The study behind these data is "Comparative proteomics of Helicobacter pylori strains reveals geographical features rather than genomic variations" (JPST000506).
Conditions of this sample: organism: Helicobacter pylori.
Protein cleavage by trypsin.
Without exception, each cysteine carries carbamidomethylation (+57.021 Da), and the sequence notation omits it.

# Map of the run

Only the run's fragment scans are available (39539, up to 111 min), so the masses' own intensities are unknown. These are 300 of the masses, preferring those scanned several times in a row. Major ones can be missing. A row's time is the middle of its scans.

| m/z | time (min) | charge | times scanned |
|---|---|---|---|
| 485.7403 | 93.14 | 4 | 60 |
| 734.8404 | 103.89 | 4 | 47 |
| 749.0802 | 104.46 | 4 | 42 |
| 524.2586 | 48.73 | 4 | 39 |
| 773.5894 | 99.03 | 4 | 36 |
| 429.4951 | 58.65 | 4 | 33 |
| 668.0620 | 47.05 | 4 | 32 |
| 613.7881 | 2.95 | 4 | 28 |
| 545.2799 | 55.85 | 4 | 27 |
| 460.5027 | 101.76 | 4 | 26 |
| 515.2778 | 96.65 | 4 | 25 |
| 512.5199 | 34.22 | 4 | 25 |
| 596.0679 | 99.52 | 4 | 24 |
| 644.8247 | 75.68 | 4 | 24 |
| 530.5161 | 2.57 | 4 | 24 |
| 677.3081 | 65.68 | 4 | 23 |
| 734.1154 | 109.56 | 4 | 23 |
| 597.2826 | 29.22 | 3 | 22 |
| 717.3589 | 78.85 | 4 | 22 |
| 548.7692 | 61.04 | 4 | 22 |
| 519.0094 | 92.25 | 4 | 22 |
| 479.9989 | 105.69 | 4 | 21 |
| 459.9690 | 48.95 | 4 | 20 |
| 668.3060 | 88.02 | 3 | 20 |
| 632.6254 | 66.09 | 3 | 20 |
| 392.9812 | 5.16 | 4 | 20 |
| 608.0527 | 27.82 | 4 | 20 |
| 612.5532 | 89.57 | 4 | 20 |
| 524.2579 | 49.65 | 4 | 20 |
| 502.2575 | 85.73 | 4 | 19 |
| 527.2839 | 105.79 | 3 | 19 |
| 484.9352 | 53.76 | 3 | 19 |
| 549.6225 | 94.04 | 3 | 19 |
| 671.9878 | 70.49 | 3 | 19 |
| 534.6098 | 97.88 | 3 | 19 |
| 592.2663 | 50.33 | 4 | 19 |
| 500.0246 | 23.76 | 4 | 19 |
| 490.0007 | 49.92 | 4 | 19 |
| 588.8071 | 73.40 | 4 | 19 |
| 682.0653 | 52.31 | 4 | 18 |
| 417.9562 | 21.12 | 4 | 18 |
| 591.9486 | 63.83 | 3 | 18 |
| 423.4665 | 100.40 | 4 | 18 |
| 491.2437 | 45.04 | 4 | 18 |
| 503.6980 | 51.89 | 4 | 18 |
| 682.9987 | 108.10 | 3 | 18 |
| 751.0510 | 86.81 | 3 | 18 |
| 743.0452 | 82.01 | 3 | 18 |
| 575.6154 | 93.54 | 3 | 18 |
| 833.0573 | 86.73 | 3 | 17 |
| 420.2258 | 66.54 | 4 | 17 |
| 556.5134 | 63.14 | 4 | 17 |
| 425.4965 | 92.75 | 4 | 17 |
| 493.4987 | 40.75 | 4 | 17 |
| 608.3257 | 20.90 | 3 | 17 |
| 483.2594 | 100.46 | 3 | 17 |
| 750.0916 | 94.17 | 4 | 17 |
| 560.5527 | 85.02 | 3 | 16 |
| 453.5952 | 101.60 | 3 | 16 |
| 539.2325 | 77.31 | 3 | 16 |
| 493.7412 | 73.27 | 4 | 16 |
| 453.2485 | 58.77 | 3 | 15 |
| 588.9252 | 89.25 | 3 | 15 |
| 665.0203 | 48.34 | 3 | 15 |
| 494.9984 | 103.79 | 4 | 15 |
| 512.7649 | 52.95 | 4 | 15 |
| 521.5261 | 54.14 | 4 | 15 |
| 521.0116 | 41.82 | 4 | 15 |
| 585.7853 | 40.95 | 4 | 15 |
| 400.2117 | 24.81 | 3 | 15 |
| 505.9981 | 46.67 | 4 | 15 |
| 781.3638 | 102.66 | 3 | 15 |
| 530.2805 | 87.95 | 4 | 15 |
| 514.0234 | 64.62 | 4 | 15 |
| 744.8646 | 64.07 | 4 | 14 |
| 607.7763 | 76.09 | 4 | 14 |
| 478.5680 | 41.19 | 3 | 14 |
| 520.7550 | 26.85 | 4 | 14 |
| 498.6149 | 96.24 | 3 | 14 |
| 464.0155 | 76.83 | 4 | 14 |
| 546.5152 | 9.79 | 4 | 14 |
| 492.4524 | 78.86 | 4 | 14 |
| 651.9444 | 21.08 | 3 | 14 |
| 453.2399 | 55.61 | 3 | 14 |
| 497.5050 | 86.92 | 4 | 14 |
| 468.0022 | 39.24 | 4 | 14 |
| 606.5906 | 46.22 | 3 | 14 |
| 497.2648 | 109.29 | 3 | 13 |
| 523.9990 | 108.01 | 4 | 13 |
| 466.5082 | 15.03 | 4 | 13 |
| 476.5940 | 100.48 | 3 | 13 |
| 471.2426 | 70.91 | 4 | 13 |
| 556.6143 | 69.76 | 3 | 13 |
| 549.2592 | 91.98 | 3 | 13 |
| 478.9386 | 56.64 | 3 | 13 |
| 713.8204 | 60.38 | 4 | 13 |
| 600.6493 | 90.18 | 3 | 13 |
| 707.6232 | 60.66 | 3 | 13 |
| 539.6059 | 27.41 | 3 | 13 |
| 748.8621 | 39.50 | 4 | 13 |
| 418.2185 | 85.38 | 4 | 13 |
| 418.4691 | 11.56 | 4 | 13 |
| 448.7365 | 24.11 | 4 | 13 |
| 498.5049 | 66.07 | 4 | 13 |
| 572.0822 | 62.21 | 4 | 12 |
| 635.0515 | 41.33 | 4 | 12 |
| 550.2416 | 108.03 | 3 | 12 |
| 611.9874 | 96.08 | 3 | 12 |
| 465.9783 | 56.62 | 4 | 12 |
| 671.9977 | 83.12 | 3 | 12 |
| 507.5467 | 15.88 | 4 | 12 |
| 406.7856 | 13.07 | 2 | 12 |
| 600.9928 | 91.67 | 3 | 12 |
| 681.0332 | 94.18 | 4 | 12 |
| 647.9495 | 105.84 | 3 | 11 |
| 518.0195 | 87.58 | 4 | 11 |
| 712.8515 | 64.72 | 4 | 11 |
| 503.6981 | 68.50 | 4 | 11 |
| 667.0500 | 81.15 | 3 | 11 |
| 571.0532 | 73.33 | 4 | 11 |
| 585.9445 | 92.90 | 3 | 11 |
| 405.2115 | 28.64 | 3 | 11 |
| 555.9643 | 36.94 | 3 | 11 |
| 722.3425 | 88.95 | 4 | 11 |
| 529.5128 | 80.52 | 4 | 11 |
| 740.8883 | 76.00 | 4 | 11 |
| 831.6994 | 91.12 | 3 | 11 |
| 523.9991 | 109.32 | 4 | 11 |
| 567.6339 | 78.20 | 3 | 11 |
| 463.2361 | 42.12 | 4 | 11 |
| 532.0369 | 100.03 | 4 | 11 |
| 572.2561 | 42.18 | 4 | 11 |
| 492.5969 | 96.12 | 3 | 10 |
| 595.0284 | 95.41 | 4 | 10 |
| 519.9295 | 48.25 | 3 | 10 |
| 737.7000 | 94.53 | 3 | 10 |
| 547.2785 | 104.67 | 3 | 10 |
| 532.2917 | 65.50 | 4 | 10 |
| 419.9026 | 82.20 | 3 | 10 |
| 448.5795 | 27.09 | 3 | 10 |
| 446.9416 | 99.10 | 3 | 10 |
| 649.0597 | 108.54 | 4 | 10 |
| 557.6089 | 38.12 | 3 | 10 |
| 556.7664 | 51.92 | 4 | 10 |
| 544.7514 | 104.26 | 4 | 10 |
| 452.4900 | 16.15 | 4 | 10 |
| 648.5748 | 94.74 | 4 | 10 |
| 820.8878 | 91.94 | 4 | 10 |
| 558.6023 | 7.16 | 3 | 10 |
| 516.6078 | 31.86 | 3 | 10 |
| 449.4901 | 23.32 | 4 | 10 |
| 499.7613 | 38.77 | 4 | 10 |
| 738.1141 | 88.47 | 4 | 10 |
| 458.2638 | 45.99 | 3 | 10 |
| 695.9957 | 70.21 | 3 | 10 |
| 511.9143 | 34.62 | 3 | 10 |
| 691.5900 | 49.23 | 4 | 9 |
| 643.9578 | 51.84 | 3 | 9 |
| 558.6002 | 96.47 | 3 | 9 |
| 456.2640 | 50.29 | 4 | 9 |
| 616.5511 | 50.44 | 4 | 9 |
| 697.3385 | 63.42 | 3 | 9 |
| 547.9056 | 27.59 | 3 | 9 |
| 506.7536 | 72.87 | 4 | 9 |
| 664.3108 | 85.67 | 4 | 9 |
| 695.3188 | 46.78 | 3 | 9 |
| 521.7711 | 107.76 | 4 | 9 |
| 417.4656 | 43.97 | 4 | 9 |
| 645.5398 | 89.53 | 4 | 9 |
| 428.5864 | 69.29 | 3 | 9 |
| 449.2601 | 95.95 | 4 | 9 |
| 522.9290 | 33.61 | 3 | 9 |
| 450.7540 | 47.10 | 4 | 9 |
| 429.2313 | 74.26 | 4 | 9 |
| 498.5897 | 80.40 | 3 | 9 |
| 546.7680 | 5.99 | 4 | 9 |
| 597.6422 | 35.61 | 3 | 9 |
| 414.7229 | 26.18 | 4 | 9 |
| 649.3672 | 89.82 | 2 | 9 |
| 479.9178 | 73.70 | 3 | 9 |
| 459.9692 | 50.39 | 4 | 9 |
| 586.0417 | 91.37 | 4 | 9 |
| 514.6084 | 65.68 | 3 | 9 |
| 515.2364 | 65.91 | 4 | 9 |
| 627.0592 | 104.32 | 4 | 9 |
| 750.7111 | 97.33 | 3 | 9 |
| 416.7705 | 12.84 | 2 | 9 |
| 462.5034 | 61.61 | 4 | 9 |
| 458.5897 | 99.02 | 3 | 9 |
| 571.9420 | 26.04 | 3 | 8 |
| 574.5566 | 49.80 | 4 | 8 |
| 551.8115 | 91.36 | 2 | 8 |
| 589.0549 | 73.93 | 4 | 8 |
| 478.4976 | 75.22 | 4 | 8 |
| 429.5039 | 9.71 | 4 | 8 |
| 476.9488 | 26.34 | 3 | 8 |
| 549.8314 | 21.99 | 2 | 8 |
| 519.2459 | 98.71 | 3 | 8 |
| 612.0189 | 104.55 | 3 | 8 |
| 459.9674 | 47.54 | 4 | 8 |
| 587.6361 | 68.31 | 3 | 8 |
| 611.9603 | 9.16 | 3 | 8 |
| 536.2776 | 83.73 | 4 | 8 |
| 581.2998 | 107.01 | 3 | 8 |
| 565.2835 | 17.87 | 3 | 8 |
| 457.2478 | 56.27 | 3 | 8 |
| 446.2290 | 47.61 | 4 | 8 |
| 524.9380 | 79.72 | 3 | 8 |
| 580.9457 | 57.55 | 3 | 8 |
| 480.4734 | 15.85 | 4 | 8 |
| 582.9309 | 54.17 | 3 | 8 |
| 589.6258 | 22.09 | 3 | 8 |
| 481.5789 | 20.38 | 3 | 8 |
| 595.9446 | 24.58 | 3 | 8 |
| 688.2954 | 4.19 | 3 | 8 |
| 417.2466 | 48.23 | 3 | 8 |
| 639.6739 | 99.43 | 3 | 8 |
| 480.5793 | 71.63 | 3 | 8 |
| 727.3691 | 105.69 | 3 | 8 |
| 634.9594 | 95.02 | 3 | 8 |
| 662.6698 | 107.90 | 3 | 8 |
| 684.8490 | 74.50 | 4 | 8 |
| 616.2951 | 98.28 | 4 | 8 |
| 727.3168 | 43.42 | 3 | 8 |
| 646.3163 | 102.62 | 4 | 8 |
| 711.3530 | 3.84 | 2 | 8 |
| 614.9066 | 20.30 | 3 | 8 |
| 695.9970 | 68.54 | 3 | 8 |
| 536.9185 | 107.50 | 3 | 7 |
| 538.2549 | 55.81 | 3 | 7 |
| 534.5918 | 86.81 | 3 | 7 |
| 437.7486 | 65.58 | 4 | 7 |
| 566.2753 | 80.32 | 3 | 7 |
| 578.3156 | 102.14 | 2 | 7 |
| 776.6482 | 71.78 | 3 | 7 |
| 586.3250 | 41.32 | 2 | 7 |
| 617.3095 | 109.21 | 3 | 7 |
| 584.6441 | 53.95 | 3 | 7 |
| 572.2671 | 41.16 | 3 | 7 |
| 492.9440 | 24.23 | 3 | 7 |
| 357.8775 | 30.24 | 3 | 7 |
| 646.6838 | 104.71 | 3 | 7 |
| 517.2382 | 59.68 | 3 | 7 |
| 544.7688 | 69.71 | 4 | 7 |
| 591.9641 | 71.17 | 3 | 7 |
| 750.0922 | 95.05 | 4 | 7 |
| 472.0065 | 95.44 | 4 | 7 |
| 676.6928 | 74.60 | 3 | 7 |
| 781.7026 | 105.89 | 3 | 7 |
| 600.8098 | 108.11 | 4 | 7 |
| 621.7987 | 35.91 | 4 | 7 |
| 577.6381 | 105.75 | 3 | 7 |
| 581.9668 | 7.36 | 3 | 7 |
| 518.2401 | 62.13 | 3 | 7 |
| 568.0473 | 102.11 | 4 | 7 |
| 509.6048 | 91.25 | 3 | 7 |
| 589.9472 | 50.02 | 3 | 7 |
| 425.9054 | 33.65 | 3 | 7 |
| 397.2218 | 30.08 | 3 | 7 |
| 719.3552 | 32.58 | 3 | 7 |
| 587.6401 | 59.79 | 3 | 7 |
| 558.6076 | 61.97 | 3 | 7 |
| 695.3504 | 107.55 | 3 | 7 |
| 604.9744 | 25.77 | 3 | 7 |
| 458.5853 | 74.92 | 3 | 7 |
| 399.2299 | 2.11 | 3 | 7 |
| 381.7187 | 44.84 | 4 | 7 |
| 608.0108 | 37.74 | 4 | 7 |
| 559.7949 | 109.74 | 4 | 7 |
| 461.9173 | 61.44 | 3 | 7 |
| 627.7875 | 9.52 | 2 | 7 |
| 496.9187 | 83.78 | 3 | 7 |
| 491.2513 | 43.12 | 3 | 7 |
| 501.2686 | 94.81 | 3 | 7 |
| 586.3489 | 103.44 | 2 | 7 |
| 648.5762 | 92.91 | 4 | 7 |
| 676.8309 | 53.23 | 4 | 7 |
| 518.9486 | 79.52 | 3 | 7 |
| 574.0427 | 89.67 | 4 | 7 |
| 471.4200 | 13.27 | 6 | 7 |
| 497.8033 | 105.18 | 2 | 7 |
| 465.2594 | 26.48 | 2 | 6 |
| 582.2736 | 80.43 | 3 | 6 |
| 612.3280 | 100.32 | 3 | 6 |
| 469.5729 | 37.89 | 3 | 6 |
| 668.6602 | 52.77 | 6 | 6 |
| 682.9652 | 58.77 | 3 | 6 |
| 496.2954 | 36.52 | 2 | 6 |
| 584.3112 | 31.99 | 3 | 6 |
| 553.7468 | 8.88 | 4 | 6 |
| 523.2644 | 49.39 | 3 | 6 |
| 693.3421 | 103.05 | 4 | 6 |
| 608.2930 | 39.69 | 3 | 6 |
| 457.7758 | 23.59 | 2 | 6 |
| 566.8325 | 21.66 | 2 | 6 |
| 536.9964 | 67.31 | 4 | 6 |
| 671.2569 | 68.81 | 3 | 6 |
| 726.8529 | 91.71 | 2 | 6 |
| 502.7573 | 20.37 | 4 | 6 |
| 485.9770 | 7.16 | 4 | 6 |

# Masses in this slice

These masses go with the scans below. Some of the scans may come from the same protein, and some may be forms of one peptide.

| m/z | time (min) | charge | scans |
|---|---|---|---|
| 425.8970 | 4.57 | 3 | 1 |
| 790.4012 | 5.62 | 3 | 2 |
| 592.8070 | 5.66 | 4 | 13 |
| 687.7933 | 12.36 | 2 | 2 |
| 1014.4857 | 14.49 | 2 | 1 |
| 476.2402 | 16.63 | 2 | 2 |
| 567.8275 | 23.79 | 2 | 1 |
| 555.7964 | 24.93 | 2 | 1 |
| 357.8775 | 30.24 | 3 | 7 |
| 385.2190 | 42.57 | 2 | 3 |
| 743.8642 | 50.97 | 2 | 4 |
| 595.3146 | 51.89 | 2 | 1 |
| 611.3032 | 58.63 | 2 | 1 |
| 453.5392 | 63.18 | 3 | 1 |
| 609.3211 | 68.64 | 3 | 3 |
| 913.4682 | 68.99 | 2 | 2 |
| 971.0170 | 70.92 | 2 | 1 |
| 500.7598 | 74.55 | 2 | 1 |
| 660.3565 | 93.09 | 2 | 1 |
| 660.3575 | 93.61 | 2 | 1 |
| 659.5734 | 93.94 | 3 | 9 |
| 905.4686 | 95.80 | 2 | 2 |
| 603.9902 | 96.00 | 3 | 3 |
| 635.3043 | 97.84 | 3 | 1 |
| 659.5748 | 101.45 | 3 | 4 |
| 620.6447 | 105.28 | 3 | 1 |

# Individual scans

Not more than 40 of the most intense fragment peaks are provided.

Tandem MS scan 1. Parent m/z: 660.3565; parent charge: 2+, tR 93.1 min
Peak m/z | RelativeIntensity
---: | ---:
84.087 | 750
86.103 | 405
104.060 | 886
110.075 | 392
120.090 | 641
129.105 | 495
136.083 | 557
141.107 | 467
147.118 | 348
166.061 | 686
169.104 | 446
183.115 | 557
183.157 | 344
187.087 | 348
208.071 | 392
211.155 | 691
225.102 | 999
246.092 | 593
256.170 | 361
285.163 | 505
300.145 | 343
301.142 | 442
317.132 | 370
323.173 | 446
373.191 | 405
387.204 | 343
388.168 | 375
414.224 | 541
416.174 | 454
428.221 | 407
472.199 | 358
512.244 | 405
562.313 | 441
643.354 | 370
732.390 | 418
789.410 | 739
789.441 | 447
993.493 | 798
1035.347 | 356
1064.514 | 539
Ranking: {"VGVAGFGGLGGMAVK": 0.90}
What each peak is:
  129.11 a2
  147.12 y1
  256.17 b3
  562.31 y6
  732.39 y8
  789.44 y9
  993.49 y11
  1064.51 y12

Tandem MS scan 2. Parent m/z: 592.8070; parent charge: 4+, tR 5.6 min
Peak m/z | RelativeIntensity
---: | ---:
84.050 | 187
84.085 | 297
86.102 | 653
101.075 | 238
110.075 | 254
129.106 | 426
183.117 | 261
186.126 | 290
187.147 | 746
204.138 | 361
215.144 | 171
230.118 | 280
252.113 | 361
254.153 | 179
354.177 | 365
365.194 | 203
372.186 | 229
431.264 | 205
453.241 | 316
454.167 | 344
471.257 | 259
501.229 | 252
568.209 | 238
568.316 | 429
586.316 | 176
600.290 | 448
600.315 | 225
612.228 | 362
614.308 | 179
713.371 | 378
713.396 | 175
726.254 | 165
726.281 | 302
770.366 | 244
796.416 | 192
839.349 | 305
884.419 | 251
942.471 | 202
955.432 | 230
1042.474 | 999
Ranking: {"VGGKEEITQVATISANSDHNIGK": 0.99}
What each peak is:
  129.11 a2
  186.13 a3
  204.14 y2
  365.19 internal HNI
  372.19 internal GGKE
  431.26 y4
  453.24 b5-H2O
  454.17 internal NSDH
  471.26 b5
  568.32 y5
  600.29 b6
  713.37 b7
  770.37 y7
  796.42 b8-H2O
  884.42 y8
  942.47 b9
  955.43 y9
  1042.47 y10

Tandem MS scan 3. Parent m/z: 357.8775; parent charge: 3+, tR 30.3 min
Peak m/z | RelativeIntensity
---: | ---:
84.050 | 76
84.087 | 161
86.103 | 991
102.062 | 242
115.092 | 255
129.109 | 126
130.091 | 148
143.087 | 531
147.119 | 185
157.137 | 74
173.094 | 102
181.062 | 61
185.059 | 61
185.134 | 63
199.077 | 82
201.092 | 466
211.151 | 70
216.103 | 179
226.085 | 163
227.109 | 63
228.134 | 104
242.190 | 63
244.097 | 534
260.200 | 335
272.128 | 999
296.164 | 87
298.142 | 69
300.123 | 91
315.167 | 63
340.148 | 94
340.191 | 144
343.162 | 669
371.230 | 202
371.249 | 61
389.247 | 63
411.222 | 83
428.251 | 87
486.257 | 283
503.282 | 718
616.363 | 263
Ranking: {"AAEAIINELK": 0.99}
What each peak is:
  115.09 a2
  130.09 y1-NH3
  143.09 b2
  147.12 y1
  157.14 internal AI-CO
  173.09 internal AE-CO
  185.13 internal AI
  201.09 internal AE
  216.10 internal NE-CO
  226.09 internal NE-H2O
  228.13 internal IN
  242.19 y2-H2O
  244.10 internal NE
  260.20 y2
  272.13 b3
  315.17 a4
  343.16 b4
  371.23 y3-H2O
  389.25 y3
  486.26 y4-NH3
  503.28 y4
  616.36 y5

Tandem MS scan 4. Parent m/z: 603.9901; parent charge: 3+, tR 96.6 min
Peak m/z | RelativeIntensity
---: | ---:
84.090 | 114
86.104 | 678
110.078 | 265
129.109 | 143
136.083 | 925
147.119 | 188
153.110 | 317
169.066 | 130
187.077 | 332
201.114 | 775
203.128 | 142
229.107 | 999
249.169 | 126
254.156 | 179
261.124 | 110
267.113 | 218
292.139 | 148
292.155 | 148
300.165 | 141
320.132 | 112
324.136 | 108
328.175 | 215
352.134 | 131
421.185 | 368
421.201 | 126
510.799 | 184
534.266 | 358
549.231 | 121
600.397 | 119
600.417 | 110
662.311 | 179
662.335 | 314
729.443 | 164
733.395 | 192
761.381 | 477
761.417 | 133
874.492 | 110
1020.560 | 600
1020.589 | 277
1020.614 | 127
Ranking: {"EGIYPMVPGHEIAGVIK": 0.90}
What each peak is:
  147.12 y1
  169.07 b2-H2O
  187.08 b2
  300.17 b3
  510.80 y10^2+
  600.42 y6
  662.34 b12^2+
  729.44 y7
  1020.59 y10

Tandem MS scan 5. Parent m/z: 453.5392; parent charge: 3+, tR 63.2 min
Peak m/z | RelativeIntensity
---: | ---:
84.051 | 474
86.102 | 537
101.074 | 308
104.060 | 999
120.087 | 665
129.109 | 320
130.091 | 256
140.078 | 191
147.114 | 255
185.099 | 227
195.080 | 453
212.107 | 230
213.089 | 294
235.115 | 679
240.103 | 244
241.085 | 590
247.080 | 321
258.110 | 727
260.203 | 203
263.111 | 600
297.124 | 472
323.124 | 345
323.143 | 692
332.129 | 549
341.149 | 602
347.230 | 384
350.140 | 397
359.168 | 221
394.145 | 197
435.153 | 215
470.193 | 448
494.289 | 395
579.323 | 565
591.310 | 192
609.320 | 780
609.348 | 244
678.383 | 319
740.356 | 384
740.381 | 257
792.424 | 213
Ranking: {"ETQEMMDFSIK": 0.99}
What each peak is:
  101.07 immonium Q
  130.09 y1-NH3
  147.11 y1
  213.09 b2-H2O
  260.20 y2
  332.13 internal DFS-H2O
  341.15 b3-H2O
  347.23 y3
  350.14 internal DFS
  359.17 b3
  394.15 internal MDF
  470.19 b4-H2O
  494.29 y4
  591.31 y5-H2O
  609.32 y5
  740.36 y6

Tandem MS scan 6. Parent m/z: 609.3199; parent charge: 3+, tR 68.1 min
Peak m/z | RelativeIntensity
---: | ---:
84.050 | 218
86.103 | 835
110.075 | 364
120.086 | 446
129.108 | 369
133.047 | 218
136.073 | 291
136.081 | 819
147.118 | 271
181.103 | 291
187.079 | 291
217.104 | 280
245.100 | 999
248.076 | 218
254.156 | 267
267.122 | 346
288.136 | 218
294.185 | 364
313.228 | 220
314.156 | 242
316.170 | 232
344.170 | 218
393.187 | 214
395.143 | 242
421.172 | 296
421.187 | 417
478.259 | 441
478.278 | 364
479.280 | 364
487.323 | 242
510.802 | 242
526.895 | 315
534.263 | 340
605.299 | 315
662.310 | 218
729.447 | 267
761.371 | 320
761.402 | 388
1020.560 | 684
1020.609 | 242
Compared with scan 4, this peptide measures about 15.99 Da heavier. The peaks in common include scan 4's y1, y7 and y10^2+.
Ranking: {"EGIYPM[Oxidation]VPGHEIAGVIK": 0.90}
What each peak is:
  136.07 immonium Y
  147.12 y1
  487.32 y5
  510.80 y10^2+
  729.45 y7
  1020.56 y10

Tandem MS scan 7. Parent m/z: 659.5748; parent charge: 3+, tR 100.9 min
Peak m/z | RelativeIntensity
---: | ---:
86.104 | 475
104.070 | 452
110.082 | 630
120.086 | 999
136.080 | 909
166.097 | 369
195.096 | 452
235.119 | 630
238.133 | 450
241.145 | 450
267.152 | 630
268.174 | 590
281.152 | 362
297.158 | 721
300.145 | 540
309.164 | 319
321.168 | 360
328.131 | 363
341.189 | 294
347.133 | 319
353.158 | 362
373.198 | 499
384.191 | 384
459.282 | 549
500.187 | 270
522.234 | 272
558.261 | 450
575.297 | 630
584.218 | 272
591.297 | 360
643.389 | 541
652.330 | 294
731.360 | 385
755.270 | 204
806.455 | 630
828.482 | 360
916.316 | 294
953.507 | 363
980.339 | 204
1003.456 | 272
Ranking: unknown

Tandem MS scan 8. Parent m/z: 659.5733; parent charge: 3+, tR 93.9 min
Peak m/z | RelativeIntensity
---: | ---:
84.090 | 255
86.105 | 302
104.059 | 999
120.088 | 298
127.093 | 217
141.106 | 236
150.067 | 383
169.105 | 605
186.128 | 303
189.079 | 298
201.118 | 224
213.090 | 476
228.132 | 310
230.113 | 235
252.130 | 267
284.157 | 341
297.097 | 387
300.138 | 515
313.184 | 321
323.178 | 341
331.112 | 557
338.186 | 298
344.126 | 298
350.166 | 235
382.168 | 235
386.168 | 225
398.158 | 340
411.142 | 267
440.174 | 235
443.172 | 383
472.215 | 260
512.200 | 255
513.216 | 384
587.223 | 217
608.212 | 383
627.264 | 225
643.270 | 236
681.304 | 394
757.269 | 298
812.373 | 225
Ranking: {"ATPAMPDM[Oxidation]GGMGGMGGMGGM[Oxidation]M": 0.10, "ATPAMPDMGGM[Oxidation]GGMGGMGGM[Oxidation]M": 0.10, "ATPAMPDMGGMGGM[Oxidation]GGMGGM[Oxidation]M": 0.10, "ATPAMPDMGGMGGMGGM[Oxidation]GGM[Oxidation]M": 0.10, "anything else": 0.60}
Same sequence; the site is what is uncertain.
What each peak is for the first candidate:
  252.13 b3-H2O
  297.10 y2
  323.18 b4-H2O
  411.14 y4
  472.22 b5

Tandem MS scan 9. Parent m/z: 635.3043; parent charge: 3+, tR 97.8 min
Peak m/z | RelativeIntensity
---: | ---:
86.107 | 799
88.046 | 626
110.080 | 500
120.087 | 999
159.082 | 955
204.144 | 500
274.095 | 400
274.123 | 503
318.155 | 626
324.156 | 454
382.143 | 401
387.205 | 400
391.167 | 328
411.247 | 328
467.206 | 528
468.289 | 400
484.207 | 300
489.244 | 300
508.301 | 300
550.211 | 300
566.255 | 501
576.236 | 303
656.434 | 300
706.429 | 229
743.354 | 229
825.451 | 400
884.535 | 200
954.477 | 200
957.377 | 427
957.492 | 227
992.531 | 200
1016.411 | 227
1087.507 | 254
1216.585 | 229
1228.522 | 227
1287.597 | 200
Ranking: {"SMYYEFFFIFPKER": 0.55, "anything else": 0.45}
What each peak is:
  382.14 b3
  1228.52 b9

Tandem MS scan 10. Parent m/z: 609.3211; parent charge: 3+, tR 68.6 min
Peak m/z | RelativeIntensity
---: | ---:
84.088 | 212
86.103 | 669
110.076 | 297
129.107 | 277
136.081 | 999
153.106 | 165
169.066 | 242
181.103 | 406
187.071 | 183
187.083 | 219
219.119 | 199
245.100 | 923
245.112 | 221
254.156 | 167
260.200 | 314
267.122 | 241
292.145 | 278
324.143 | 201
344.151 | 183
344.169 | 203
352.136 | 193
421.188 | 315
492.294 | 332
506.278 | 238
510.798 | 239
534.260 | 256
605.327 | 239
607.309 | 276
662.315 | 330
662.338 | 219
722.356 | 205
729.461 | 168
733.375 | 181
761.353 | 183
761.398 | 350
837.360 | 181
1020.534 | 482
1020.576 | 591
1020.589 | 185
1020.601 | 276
Against scan 4, this peptide measures about 15.99 Da heavier. Recurring here: that scan's b2, y7, y10 and y10^2+.
Ranking: {"EGIYPM[Oxidation]VPGHEIAGVIK": 0.90}
What each peak is:
  169.07 b2-H2O
  187.07 b2
  260.20 y2
  510.80 y10^2+
  729.46 y7
  1020.59 y10

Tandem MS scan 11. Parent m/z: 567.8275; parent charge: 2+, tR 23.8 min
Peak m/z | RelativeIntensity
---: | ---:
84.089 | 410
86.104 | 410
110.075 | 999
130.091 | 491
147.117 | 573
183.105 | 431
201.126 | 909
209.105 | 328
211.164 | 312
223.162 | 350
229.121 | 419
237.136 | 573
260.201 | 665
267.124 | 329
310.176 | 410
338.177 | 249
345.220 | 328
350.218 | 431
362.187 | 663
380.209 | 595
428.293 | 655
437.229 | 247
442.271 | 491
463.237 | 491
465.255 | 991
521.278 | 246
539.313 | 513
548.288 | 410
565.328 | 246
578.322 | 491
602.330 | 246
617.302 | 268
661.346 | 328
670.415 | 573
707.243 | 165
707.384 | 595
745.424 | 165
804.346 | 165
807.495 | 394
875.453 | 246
Ranking: {"DLVHIEPALK": 0.99}
What each peak is:
  110.08 immonium H
  130.09 y1-NH3
  147.12 y1
  201.13 a2
  229.12 b2
  237.14 internal VH
  260.20 y2
  310.18 b3-H2O
  350.22 internal LVH
  428.29 y4
  465.26 b4
  539.31 y5-H2O
  578.32 b5
  670.42 y6
  707.38 b6
  807.50 y7
  875.45 b8

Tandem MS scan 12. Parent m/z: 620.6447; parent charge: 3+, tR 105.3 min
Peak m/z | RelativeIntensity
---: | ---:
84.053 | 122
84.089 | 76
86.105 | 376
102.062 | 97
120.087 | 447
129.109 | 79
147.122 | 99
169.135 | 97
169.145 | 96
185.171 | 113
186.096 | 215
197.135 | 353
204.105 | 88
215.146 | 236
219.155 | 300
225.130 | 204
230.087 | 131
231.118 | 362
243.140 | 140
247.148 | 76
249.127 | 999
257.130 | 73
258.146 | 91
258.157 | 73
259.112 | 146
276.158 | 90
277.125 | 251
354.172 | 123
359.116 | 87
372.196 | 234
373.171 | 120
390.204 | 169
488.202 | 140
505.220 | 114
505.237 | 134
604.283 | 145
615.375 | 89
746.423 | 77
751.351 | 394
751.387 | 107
Ranking: {"EIELSCPVANMGAQLVK at M+1": 0.30, "EIELSCPVAN[Deamidated]MGAQLVK": 0.10, "anything else": 0.60}
What each peak is for the first candidate:
  215.15 a2
  225.13 b2-H2O
  243.14 b2
  354.17 b3-H2O
  615.38 y6
  746.42 y7

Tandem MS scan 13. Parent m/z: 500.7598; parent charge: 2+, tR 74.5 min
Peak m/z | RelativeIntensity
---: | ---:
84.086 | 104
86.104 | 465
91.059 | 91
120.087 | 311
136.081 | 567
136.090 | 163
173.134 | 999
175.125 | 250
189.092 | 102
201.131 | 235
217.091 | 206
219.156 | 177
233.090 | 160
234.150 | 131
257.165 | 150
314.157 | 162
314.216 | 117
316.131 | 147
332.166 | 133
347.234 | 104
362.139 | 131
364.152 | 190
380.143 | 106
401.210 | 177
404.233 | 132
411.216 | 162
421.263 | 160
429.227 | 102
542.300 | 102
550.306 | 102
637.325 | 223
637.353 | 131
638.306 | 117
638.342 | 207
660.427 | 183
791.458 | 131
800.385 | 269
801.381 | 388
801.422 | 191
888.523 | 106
Ranking: {"SLYSEFVR": 0.99}
What each peak is:
  136.08 immonium Y
  173.13 a2
  175.13 y1
  201.13 b2
  257.17 y2-NH3
  364.15 internal SEF
  404.23 y3-NH3
  421.26 y3
  550.31 y4
  637.33 y5
  800.39 y6

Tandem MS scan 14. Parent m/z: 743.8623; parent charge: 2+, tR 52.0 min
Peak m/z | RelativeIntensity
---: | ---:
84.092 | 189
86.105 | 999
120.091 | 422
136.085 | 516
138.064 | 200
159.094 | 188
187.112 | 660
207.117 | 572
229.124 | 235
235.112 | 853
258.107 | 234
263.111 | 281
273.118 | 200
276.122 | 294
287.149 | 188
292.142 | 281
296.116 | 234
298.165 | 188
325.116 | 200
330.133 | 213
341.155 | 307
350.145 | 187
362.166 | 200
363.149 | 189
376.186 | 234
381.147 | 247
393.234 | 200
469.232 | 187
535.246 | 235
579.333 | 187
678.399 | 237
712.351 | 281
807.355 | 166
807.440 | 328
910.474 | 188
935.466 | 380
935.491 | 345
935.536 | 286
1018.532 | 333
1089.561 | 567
Ranking: {"YAVAM[Oxidation]GAEVSVFAR": 0.90}
What each peak is:
  207.12 a2
  229.12 y2-NH3
  235.11 b2
  258.11 internal GAE
  393.23 y3
  579.33 y5
  678.40 y6
  807.44 y7
  935.49 y9
  1018.53 y10-CH4SO

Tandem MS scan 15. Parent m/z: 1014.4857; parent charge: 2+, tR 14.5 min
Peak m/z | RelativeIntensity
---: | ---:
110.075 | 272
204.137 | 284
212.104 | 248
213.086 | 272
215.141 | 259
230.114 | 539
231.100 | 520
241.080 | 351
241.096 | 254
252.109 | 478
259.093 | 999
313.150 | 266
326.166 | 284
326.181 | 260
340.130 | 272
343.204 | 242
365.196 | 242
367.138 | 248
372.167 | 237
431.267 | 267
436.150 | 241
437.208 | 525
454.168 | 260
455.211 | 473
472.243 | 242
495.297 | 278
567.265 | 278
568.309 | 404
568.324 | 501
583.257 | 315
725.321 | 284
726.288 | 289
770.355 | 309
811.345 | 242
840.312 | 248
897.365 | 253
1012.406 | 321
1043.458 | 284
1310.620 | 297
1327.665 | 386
Ranking: {"EEITQVATISANSDHNIGK at M+1": 0.55, "EEITQVATISAN[Deamidated]SDHNIGK": 0.20, "EEITQ[Deamidated]VATISANSDHNIGK": 0.10, "anything else": 0.15}
What each peak is for the first candidate:
  204.14 y2
  231.10 a2
  241.08 b2-H2O
  259.09 b2
  340.13 internal SDH
  343.20 internal ITQ
  365.20 internal HNI
  367.14 internal DHN
  372.17 b3
  431.27 y4
  454.17 internal NSDH
  455.21 b4-H2O
  472.24 internal EITQ
  568.32 y5
  583.26 b5-H2O
  770.36 y7
  1310.62 y13-NH3
  1327.67 y13

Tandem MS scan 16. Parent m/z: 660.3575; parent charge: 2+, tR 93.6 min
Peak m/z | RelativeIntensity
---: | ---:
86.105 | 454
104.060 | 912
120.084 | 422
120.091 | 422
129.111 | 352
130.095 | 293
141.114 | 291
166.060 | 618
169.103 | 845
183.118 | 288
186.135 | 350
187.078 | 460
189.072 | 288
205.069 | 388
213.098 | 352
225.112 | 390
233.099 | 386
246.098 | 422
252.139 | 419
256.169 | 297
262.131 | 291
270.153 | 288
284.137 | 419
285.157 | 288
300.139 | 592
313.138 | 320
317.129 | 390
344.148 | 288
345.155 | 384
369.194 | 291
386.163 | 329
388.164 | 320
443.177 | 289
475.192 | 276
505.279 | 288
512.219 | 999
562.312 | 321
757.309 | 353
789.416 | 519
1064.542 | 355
Ranking: {"VGVAGFGGLGGMAVK": 0.90}
What each peak is:
  256.17 b3
  505.28 y5
  562.31 y6
  789.42 y9
  1064.54 y12

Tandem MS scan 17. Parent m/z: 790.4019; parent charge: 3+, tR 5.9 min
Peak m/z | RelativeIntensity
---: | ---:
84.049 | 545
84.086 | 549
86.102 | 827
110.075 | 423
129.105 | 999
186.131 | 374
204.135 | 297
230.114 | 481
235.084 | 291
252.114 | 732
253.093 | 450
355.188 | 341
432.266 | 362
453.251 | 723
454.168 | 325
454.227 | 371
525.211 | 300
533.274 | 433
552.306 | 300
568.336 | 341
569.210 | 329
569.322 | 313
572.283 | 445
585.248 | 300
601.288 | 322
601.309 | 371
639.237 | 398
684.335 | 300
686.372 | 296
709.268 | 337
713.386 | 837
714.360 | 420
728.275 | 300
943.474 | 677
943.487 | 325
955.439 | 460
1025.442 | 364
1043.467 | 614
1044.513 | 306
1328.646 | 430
Against scan 2, the neutral mass is about 0.98 Da heavier. Shared peaks include scan 2's b7 and y2. Moved by the same mass: that scan's y10 to 1043.47.
Ranking: {"VGGKEEITQVATISANSDHN[Deamidated]IGK": 0.80, "anything else": 0.20}
What each peak is:
  129.11 a2
  204.14 y2
  453.25 b5-H2O
  454.17 internal NSDH
  454.23 b5-NH3
  684.34 y6
  713.39 b7
  714.36 y14^2+
  1043.47 y10
  1328.65 y13

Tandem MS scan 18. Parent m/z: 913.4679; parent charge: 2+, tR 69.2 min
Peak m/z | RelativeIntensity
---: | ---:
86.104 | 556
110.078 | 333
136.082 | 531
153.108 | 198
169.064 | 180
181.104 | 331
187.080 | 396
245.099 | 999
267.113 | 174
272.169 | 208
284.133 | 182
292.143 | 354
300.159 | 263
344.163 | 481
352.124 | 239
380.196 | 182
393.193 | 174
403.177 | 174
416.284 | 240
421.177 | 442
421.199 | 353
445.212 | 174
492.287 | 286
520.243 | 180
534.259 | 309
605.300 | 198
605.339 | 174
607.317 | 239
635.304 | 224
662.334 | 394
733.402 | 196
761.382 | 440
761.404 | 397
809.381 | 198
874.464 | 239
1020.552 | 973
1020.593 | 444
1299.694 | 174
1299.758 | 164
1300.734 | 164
Ranking: {"EGIYPM[Oxidation]VPGHEIAGVIK": 0.60, "anything else": 0.40}
What each peak is:
  169.06 b2-H2O
  272.17 a3
  300.16 b3
  416.28 y4
  445.21 b4-H2O
  1020.59 y10
  1299.76 y13-CH4SO

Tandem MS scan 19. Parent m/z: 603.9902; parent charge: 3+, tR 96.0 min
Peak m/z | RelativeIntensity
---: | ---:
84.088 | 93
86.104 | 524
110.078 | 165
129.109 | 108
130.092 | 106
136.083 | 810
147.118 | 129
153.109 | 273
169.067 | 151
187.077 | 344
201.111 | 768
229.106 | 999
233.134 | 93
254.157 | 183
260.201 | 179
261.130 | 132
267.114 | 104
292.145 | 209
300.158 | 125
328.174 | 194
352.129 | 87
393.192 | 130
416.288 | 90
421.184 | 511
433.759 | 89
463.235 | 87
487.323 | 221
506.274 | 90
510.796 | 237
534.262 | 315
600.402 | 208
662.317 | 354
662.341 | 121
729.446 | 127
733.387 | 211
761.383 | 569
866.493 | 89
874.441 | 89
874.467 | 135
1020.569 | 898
The same precursor as scan 4. Shared peaks include scan 4's b2, b3, y1, y7, y10 and y10^2+.
Ranking: {"EGIYPMVPGHEIAGVIK": 0.99}
What each peak is:
  147.12 y1
  169.07 b2-H2O
  187.08 b2
  260.20 y2
  292.15 internal PGH
  300.16 b3
  328.17 internal PMV
  416.29 y4
  421.18 internal PGHE
  433.76 y8^2+
  463.24 b4
  487.32 y5
  510.80 y10^2+
  534.26 internal PGHEI
  600.40 y6
  662.32 b12^2+
  729.45 y7
  866.49 y8
  1020.57 y10

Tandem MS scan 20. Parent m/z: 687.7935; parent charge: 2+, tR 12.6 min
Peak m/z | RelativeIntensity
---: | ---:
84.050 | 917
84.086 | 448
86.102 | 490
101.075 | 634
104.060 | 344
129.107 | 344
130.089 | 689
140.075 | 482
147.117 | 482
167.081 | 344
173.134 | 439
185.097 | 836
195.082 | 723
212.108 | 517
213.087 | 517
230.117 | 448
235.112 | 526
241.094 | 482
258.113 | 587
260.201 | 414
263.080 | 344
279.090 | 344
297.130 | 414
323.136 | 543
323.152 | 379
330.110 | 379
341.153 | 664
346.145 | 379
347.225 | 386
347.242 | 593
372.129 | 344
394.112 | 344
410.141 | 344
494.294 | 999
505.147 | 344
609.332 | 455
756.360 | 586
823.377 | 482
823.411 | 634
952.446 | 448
Compared with scan 5, the neutral mass is about 15.98 Da heavier. Shared peaks include scan 5's y1, y2, y3, y4 and y5.
Ranking: {"ETQEMM[Oxidation]DFSIK": 0.80, "ETQEM[Oxidation]MDFSIK": 0.20}
Same sequence; the site is what is uncertain.
What each peak is for the first candidate:
  130.09 y1-NH3
  147.12 y1
  213.09 b2-H2O
  260.20 y2
  341.15 b3-H2O
  347.23 y3
  394.11 internal MM[Oxidation]D
  410.14 internal M[Oxidation]DF
  494.29 y4
  609.33 y5
  756.36 y6
  823.41 y7-CH4SO
  952.45 y8-CH4SO

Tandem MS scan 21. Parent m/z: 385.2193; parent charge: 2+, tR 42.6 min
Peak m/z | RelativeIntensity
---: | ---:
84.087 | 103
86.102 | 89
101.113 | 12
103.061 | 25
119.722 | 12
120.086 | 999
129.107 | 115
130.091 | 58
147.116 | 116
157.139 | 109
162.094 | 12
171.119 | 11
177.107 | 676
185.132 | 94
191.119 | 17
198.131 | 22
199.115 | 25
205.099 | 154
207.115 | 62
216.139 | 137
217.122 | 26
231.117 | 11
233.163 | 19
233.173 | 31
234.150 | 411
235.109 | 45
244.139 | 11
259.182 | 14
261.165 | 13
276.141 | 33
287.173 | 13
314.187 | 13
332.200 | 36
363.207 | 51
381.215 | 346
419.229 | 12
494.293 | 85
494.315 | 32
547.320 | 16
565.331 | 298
Ranking: {"GFAIFSK": 0.99}
What each peak is:
  130.09 y1-NH3
  147.12 y1
  157.14 internal AI-CO
  177.11 a2
  185.13 internal AI
  205.10 b2
  207.12 internal FS-CO
  216.14 y2-H2O
  217.12 y2-NH3
  233.16 internal IF-CO
  234.15 y2
  235.11 internal FS
  261.17 internal IF
  276.14 b3
  332.20 internal FAI
  363.21 y3-H2O
  381.22 y3
  419.23 internal AIFS
  494.29 y4
  547.32 y5-H2O
  565.33 y5

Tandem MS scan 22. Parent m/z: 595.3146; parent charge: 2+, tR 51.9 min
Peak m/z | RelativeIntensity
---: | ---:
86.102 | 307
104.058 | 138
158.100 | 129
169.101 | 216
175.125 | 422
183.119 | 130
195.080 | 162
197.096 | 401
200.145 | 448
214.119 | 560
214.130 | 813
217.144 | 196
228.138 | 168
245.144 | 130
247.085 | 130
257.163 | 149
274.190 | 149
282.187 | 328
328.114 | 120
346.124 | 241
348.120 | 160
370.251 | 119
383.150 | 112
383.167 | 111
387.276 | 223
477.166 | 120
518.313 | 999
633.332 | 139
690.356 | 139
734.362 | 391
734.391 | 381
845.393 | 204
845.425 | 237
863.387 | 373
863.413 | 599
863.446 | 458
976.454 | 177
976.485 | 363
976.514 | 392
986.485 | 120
Ranking: {"VNIETDMLVR": 0.99}
What each peak is:
  175.13 y1
  197.10 b2-NH3
  214.12 b2
  228.14 internal NI
  257.16 y2-NH3
  274.19 y2
  328.11 internal ETD-H2O
  346.12 internal ETD
  348.12 internal TDM
  370.25 y3-NH3
  387.28 y3
  477.17 internal ETDM
  518.31 y4
  633.33 y5
  734.39 y6
  845.43 y7-H2O
  863.41 y7
  976.51 y8

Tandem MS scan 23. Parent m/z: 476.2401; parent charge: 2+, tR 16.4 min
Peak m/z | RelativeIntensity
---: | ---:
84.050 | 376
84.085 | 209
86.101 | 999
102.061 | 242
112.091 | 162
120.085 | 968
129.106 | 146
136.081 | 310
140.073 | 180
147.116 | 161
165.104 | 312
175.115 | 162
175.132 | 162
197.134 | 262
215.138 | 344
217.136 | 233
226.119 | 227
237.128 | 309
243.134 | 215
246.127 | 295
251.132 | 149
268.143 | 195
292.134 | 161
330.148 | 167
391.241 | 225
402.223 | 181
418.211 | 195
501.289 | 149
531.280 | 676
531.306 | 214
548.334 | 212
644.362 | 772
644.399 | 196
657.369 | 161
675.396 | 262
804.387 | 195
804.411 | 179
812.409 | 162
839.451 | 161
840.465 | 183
Ranking: {"FCLLNER": 0.99}
What each peak is:
  175.12 y1
  531.28 y4
  644.36 y5
  804.41 y6

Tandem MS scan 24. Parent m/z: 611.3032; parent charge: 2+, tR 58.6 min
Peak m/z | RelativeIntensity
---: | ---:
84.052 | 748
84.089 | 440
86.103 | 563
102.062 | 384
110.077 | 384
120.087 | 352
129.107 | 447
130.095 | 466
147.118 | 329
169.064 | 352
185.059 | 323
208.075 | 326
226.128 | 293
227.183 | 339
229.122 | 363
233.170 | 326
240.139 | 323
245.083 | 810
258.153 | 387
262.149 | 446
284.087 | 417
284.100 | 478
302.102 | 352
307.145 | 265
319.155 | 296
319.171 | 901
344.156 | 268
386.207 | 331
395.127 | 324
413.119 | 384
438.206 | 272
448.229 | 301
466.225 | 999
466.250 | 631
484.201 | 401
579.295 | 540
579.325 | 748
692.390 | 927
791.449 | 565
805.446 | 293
Ranking: {"EGDEVILFGDK": 0.99}
What each peak is:
  147.12 y1
  169.06 b2-H2O
  262.15 y2
  284.09 b3-H2O
  302.10 b3
  319.16 y3
  413.12 b4-H2O
  448.23 y4-H2O
  466.23 y4
  579.33 y5
  692.39 y6
  791.45 y7

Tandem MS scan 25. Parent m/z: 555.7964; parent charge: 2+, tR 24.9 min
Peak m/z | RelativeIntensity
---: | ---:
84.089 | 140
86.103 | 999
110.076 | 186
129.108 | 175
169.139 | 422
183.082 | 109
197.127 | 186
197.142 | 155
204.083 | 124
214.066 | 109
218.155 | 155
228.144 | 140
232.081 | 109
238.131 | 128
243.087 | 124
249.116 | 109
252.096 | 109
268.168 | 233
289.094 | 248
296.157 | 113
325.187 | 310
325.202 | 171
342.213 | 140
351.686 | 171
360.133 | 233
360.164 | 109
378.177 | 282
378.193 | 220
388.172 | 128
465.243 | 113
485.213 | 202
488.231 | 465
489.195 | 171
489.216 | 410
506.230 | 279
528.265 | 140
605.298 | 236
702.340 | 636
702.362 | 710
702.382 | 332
Ranking: {"[Gln->pyro-Glu]-QAILPVQCAK": 0.99}
What each peak is:
  183.08 b2
  218.16 y2
  268.17 a3
  296.16 b3
  325.19 internal PVQ
  351.69 y6^2+
  360.13 internal QCA
  360.16 y3-H2O
  378.18 y3
  485.21 internal PVQC
  488.23 y4-H2O
  489.22 y4-NH3
  506.23 y4
  605.30 y5
  702.36 y6

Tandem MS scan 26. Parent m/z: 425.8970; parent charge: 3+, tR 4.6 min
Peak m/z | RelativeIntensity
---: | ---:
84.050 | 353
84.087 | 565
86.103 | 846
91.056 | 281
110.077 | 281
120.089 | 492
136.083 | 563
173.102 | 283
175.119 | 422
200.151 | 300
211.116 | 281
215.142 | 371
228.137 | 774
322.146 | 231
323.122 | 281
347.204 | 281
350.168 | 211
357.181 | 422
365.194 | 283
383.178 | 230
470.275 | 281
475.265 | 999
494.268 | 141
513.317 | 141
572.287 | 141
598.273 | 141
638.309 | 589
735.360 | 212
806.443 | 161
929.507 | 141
Ranking: {"NLEIAPYGATAR": 0.99}
What each peak is:
  175.12 y1
  211.12 b2-NH3
  228.14 b2
  347.20 y3
  357.18 b3
  470.28 b4
  475.27 y5
  638.31 y6
  735.36 y7
  806.44 y8
  929.51 b9

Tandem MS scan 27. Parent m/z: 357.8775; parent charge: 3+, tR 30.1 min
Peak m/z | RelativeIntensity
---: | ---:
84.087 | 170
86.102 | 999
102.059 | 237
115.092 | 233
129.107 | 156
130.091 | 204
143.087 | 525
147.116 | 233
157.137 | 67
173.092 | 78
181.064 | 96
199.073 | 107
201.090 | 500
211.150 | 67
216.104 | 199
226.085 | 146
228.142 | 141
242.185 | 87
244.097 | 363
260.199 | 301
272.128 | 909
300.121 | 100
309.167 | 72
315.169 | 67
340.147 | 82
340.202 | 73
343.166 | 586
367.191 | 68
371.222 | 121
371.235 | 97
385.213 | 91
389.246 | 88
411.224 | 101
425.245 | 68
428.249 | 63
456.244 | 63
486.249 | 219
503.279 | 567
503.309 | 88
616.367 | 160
Same precursor as scan 3 and at about the same time. Recurring here: scan 3's b2, b3, b4, y1, y2, y3, y4 and y5.
Ranking: {"AAEAIINELK": 0.99}
What each peak is:
  102.06 immonium E
  115.09 a2
  129.11 y1-H2O
  130.09 y1-NH3
  143.09 b2
  147.12 y1
  173.09 internal AE-CO
  201.09 internal AE
  216.10 internal NE-CO
  226.09 internal NE-H2O
  228.14 internal IN
  242.19 y2-H2O
  244.10 internal NE
  260.20 y2
  272.13 b3
  315.17 a4
  343.17 b4
  371.24 y3-H2O
  385.21 internal AEAI
  389.25 y3
  428.25 a5
  456.24 b5
  486.25 y4-NH3
  503.28 y4
  616.37 y5

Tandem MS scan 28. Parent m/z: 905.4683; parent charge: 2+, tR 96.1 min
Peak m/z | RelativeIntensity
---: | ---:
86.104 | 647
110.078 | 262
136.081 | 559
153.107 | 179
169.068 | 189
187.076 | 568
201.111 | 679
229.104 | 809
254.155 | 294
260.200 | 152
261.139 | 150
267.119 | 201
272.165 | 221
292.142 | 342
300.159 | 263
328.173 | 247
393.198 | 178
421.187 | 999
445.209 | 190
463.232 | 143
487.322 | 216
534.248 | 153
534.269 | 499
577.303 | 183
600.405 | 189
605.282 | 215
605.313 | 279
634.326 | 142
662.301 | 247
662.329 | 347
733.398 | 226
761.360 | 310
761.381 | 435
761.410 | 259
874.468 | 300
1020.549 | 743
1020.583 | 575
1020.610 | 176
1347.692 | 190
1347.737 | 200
Same neutral mass as scan 4, in a different charge state. Shared peaks include that scan's b2, b3, b12^2+, y6 and y10.
Ranking: {"EGIYPMVPGHEIAGVIK": 0.90}
What each peak is:
  169.07 b2-H2O
  187.08 b2
  254.16 internal VPG
  260.20 y2
  272.17 a3
  292.14 internal PGH
  300.16 b3
  328.17 internal PMV
  421.19 internal PGHE
  445.21 b4-H2O
  463.23 b4
  487.32 y5
  534.27 internal PGHEI
  600.41 y6
  605.31 internal PGHEIA
  662.33 b12^2+
  1020.58 y10
  1347.74 y13

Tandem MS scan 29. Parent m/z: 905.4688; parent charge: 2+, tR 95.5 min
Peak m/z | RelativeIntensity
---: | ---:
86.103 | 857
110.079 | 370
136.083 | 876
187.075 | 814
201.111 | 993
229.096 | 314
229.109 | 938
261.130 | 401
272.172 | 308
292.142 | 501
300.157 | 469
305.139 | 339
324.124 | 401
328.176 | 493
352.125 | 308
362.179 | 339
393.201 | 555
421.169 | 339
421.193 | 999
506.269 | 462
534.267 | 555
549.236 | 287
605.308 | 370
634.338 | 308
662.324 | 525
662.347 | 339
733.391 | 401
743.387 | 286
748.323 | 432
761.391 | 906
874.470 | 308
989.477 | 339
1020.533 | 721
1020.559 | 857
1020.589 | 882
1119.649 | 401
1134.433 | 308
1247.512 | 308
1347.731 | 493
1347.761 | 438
The same precursor as scan 28. Recurring here: scan 28's b2, b3, b12^2+, y10 and y13.
Ranking: {"EGIYPMVPGHEIAGVIK": 0.90}
What each peak is:
  187.08 b2
  300.16 b3
  662.32 b12^2+
  1020.59 y10
  1119.65 y11
  1347.73 y13

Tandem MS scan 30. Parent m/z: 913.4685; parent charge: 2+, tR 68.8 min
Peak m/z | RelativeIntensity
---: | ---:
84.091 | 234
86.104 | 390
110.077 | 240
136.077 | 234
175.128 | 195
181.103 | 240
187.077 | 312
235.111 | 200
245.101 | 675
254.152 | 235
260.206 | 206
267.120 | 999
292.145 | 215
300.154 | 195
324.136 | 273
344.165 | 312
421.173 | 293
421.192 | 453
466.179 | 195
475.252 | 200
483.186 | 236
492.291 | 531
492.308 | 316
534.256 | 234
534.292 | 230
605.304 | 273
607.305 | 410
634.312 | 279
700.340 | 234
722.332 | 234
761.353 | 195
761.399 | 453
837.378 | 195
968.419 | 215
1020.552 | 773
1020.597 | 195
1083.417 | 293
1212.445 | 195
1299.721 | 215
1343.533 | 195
Relative to scan 19, this peptide measures about 15.97 Da heavier. Recurring here: that scan's b2, b3 and y2.
Ranking: {"EGIYPM[Oxidation]VPGHEIAGVIK": 0.90}
What each peak is:
  136.08 immonium Y
  187.08 b2
  260.21 y2
  300.15 b3
  1020.60 y10

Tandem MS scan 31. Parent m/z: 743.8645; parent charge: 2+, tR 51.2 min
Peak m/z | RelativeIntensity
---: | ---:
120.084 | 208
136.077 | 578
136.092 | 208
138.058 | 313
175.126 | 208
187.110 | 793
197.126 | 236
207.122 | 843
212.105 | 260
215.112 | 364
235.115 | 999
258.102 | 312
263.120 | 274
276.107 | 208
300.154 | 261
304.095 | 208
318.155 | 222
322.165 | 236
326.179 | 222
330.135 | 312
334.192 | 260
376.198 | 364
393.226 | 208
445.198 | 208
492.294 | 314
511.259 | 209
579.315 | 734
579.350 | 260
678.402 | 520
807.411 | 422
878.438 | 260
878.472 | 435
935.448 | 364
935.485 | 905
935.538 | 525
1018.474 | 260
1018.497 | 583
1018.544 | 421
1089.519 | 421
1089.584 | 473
Same precursor as scan 14. Recurring here: scan 14's b2, y3, y6 and y9.
Ranking: {"YAVAM[Oxidation]GAEVSVFAR": 0.99}
What each peak is:
  120.08 immonium F
  136.08 immonium Y
  235.12 b2
  300.15 internal AEV
  376.20 y3-NH3
  393.23 y3
  492.29 y4
  579.32 y5
  678.40 y6
  807.41 y7
  878.47 y8
  935.49 y9
  1018.54 y10-CH4SO
  1089.58 y11-CH4SO

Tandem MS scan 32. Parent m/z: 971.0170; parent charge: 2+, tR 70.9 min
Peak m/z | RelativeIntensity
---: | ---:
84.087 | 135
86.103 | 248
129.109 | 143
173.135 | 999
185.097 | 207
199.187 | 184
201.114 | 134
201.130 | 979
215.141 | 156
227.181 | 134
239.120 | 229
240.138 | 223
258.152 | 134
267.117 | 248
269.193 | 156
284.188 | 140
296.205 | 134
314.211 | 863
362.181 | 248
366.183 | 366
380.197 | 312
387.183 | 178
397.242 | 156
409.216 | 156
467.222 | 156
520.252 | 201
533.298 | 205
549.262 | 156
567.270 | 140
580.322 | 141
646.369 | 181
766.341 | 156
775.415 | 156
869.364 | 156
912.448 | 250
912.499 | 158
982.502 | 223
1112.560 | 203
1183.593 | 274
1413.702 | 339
Ranking: {"SLLLTTEATVHEIKEEK": 0.99}
What each peak is:
  201.13 b2
  258.15 y2-H2O
  296.21 b3-H2O
  314.21 b3
  362.18 internal HEI-H2O
  380.20 internal HEI
  387.18 y3-H2O
  409.22 internal ATVH
  467.22 internal TVHE
  533.30 y4
  646.37 y5
  775.42 y6
  912.50 y7
  1112.56 y9
  1183.59 y10
  1413.70 y12

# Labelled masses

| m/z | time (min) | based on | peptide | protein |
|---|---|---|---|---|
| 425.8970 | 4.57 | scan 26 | NLEIAPYGATAR | Ferrochelatase (A0A238GX46) |
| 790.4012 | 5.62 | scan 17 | VGGKEEITQVATISANSDHN[Deamidated]IGK (uncertain) | groEL, if the peptide is right |
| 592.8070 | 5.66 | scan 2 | VGGKEEITQVATISANSDHNIGK | groEL |
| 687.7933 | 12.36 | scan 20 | ETQEMM[Oxidation]DFSIK (site uncertain) | Alcohol dehydrogenase (A0AAX0RHU4) |
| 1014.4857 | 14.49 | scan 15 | EEITQVATISANSDHNIGK at M+1 (modification uncertain) | groEL |
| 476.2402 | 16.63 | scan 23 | FCLLNER | Ferrochelatase (A0A238GX46) |
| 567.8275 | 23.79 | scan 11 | DLVHIEPALK | Riboflavin synthase (A0A6F8EFK8) |
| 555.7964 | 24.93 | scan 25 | [Gln->pyro-Glu]-QAILPVQCAK | a variant or close relative of prmA |
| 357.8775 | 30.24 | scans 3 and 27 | AAEAIINELK | groEL |
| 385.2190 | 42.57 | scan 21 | GFAIFSK | Alcohol dehydrogenase (A0AAX0RHU4) |
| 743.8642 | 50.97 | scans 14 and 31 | YAVAM[Oxidation]GAEVSVFAR | Alcohol dehydrogenase (A0AAX0RHU4) |
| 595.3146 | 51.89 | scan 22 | VNIETDMLVR | Riboflavin synthase (A0A6F8EFK8) |
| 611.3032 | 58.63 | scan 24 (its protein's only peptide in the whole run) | EGDEVILFGDK | alr (rests on one peptide) |
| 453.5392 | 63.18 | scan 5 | ETQEMMDFSIK | Alcohol dehydrogenase (A0AAX0RHU4) |
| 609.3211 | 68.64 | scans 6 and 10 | EGIYPM[Oxidation]VPGHEIAGVIK | Alcohol dehydrogenase (A0AAX0RHU4) |
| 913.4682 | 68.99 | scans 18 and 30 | EGIYPM[Oxidation]VPGHEIAGVIK | Alcohol dehydrogenase (A0AAX0RHU4) |
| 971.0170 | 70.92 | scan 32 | SLLLTTEATVHEIKEEK | groEL |
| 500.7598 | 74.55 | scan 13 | SLYSEFVR | prmA |
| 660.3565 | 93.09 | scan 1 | VGVAGFGGLGGMAVK | Alcohol dehydrogenase (A0AAX0RHU4) |
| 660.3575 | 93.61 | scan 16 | VGVAGFGGLGGMAVK | Alcohol dehydrogenase (A0AAX0RHU4) |
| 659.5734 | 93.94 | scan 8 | ATPAMPDM[Oxidation]GGMGGMGGMGGM[Oxidation]M (only a guess) | a variant or close relative of groEL, if the peptide is right |
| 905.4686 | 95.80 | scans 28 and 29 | EGIYPMVPGHEIAGVIK | Alcohol dehydrogenase (A0AAX0RHU4) |
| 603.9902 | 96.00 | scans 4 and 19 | EGIYPMVPGHEIAGVIK | Alcohol dehydrogenase (A0AAX0RHU4) |
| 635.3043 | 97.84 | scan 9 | SMYYEFFFIFPKER (uncertain) | prmA, if the peptide is right |
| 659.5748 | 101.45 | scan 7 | unassigned | - |
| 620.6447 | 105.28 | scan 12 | EIELSCPVANMGAQLVK at M+1 (only a guess) | groEL, if the peptide is right |

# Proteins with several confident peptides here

- Scans 1, 4, 5, 6, 10, 14, 16, 19, 20, 21, 28, 29, 30 and 31: 5 peptides of Alcohol dehydrogenase (BB432_03775, A0AAX0RHU4). These scans cover residues 7-13, 55-71, 180-208 and 298-308 of its 348 residues. Scan 18 may belong here too.
- Scans 2, 3, 15, 27 and 32: 4 peptides of Chaperonin GroEL (groEL, P42383). These scans cover residues 122-131, 137-159 and 509-525 of its 546 residues. Scans 8, 12 and 17 may belong here too.
- Scans 11 and 22: 2 peptides of Riboflavin synthase (A0A6F8EFK8). These scans cover residues 70-79 and 169-178 of its 206 residues.
- Scans 13 and 25: 2 peptides of Ribosomal protein L11 methyltransferase (prmA, Q9ZM65) or of its close relatives. Scan 9 may belong here too.
- Scans 23 and 26: 2 peptides of Ferrochelatase (BCM300_01540, A0A238GX46). These scans cover residues 91-97 and 237-248 of its 339 residues.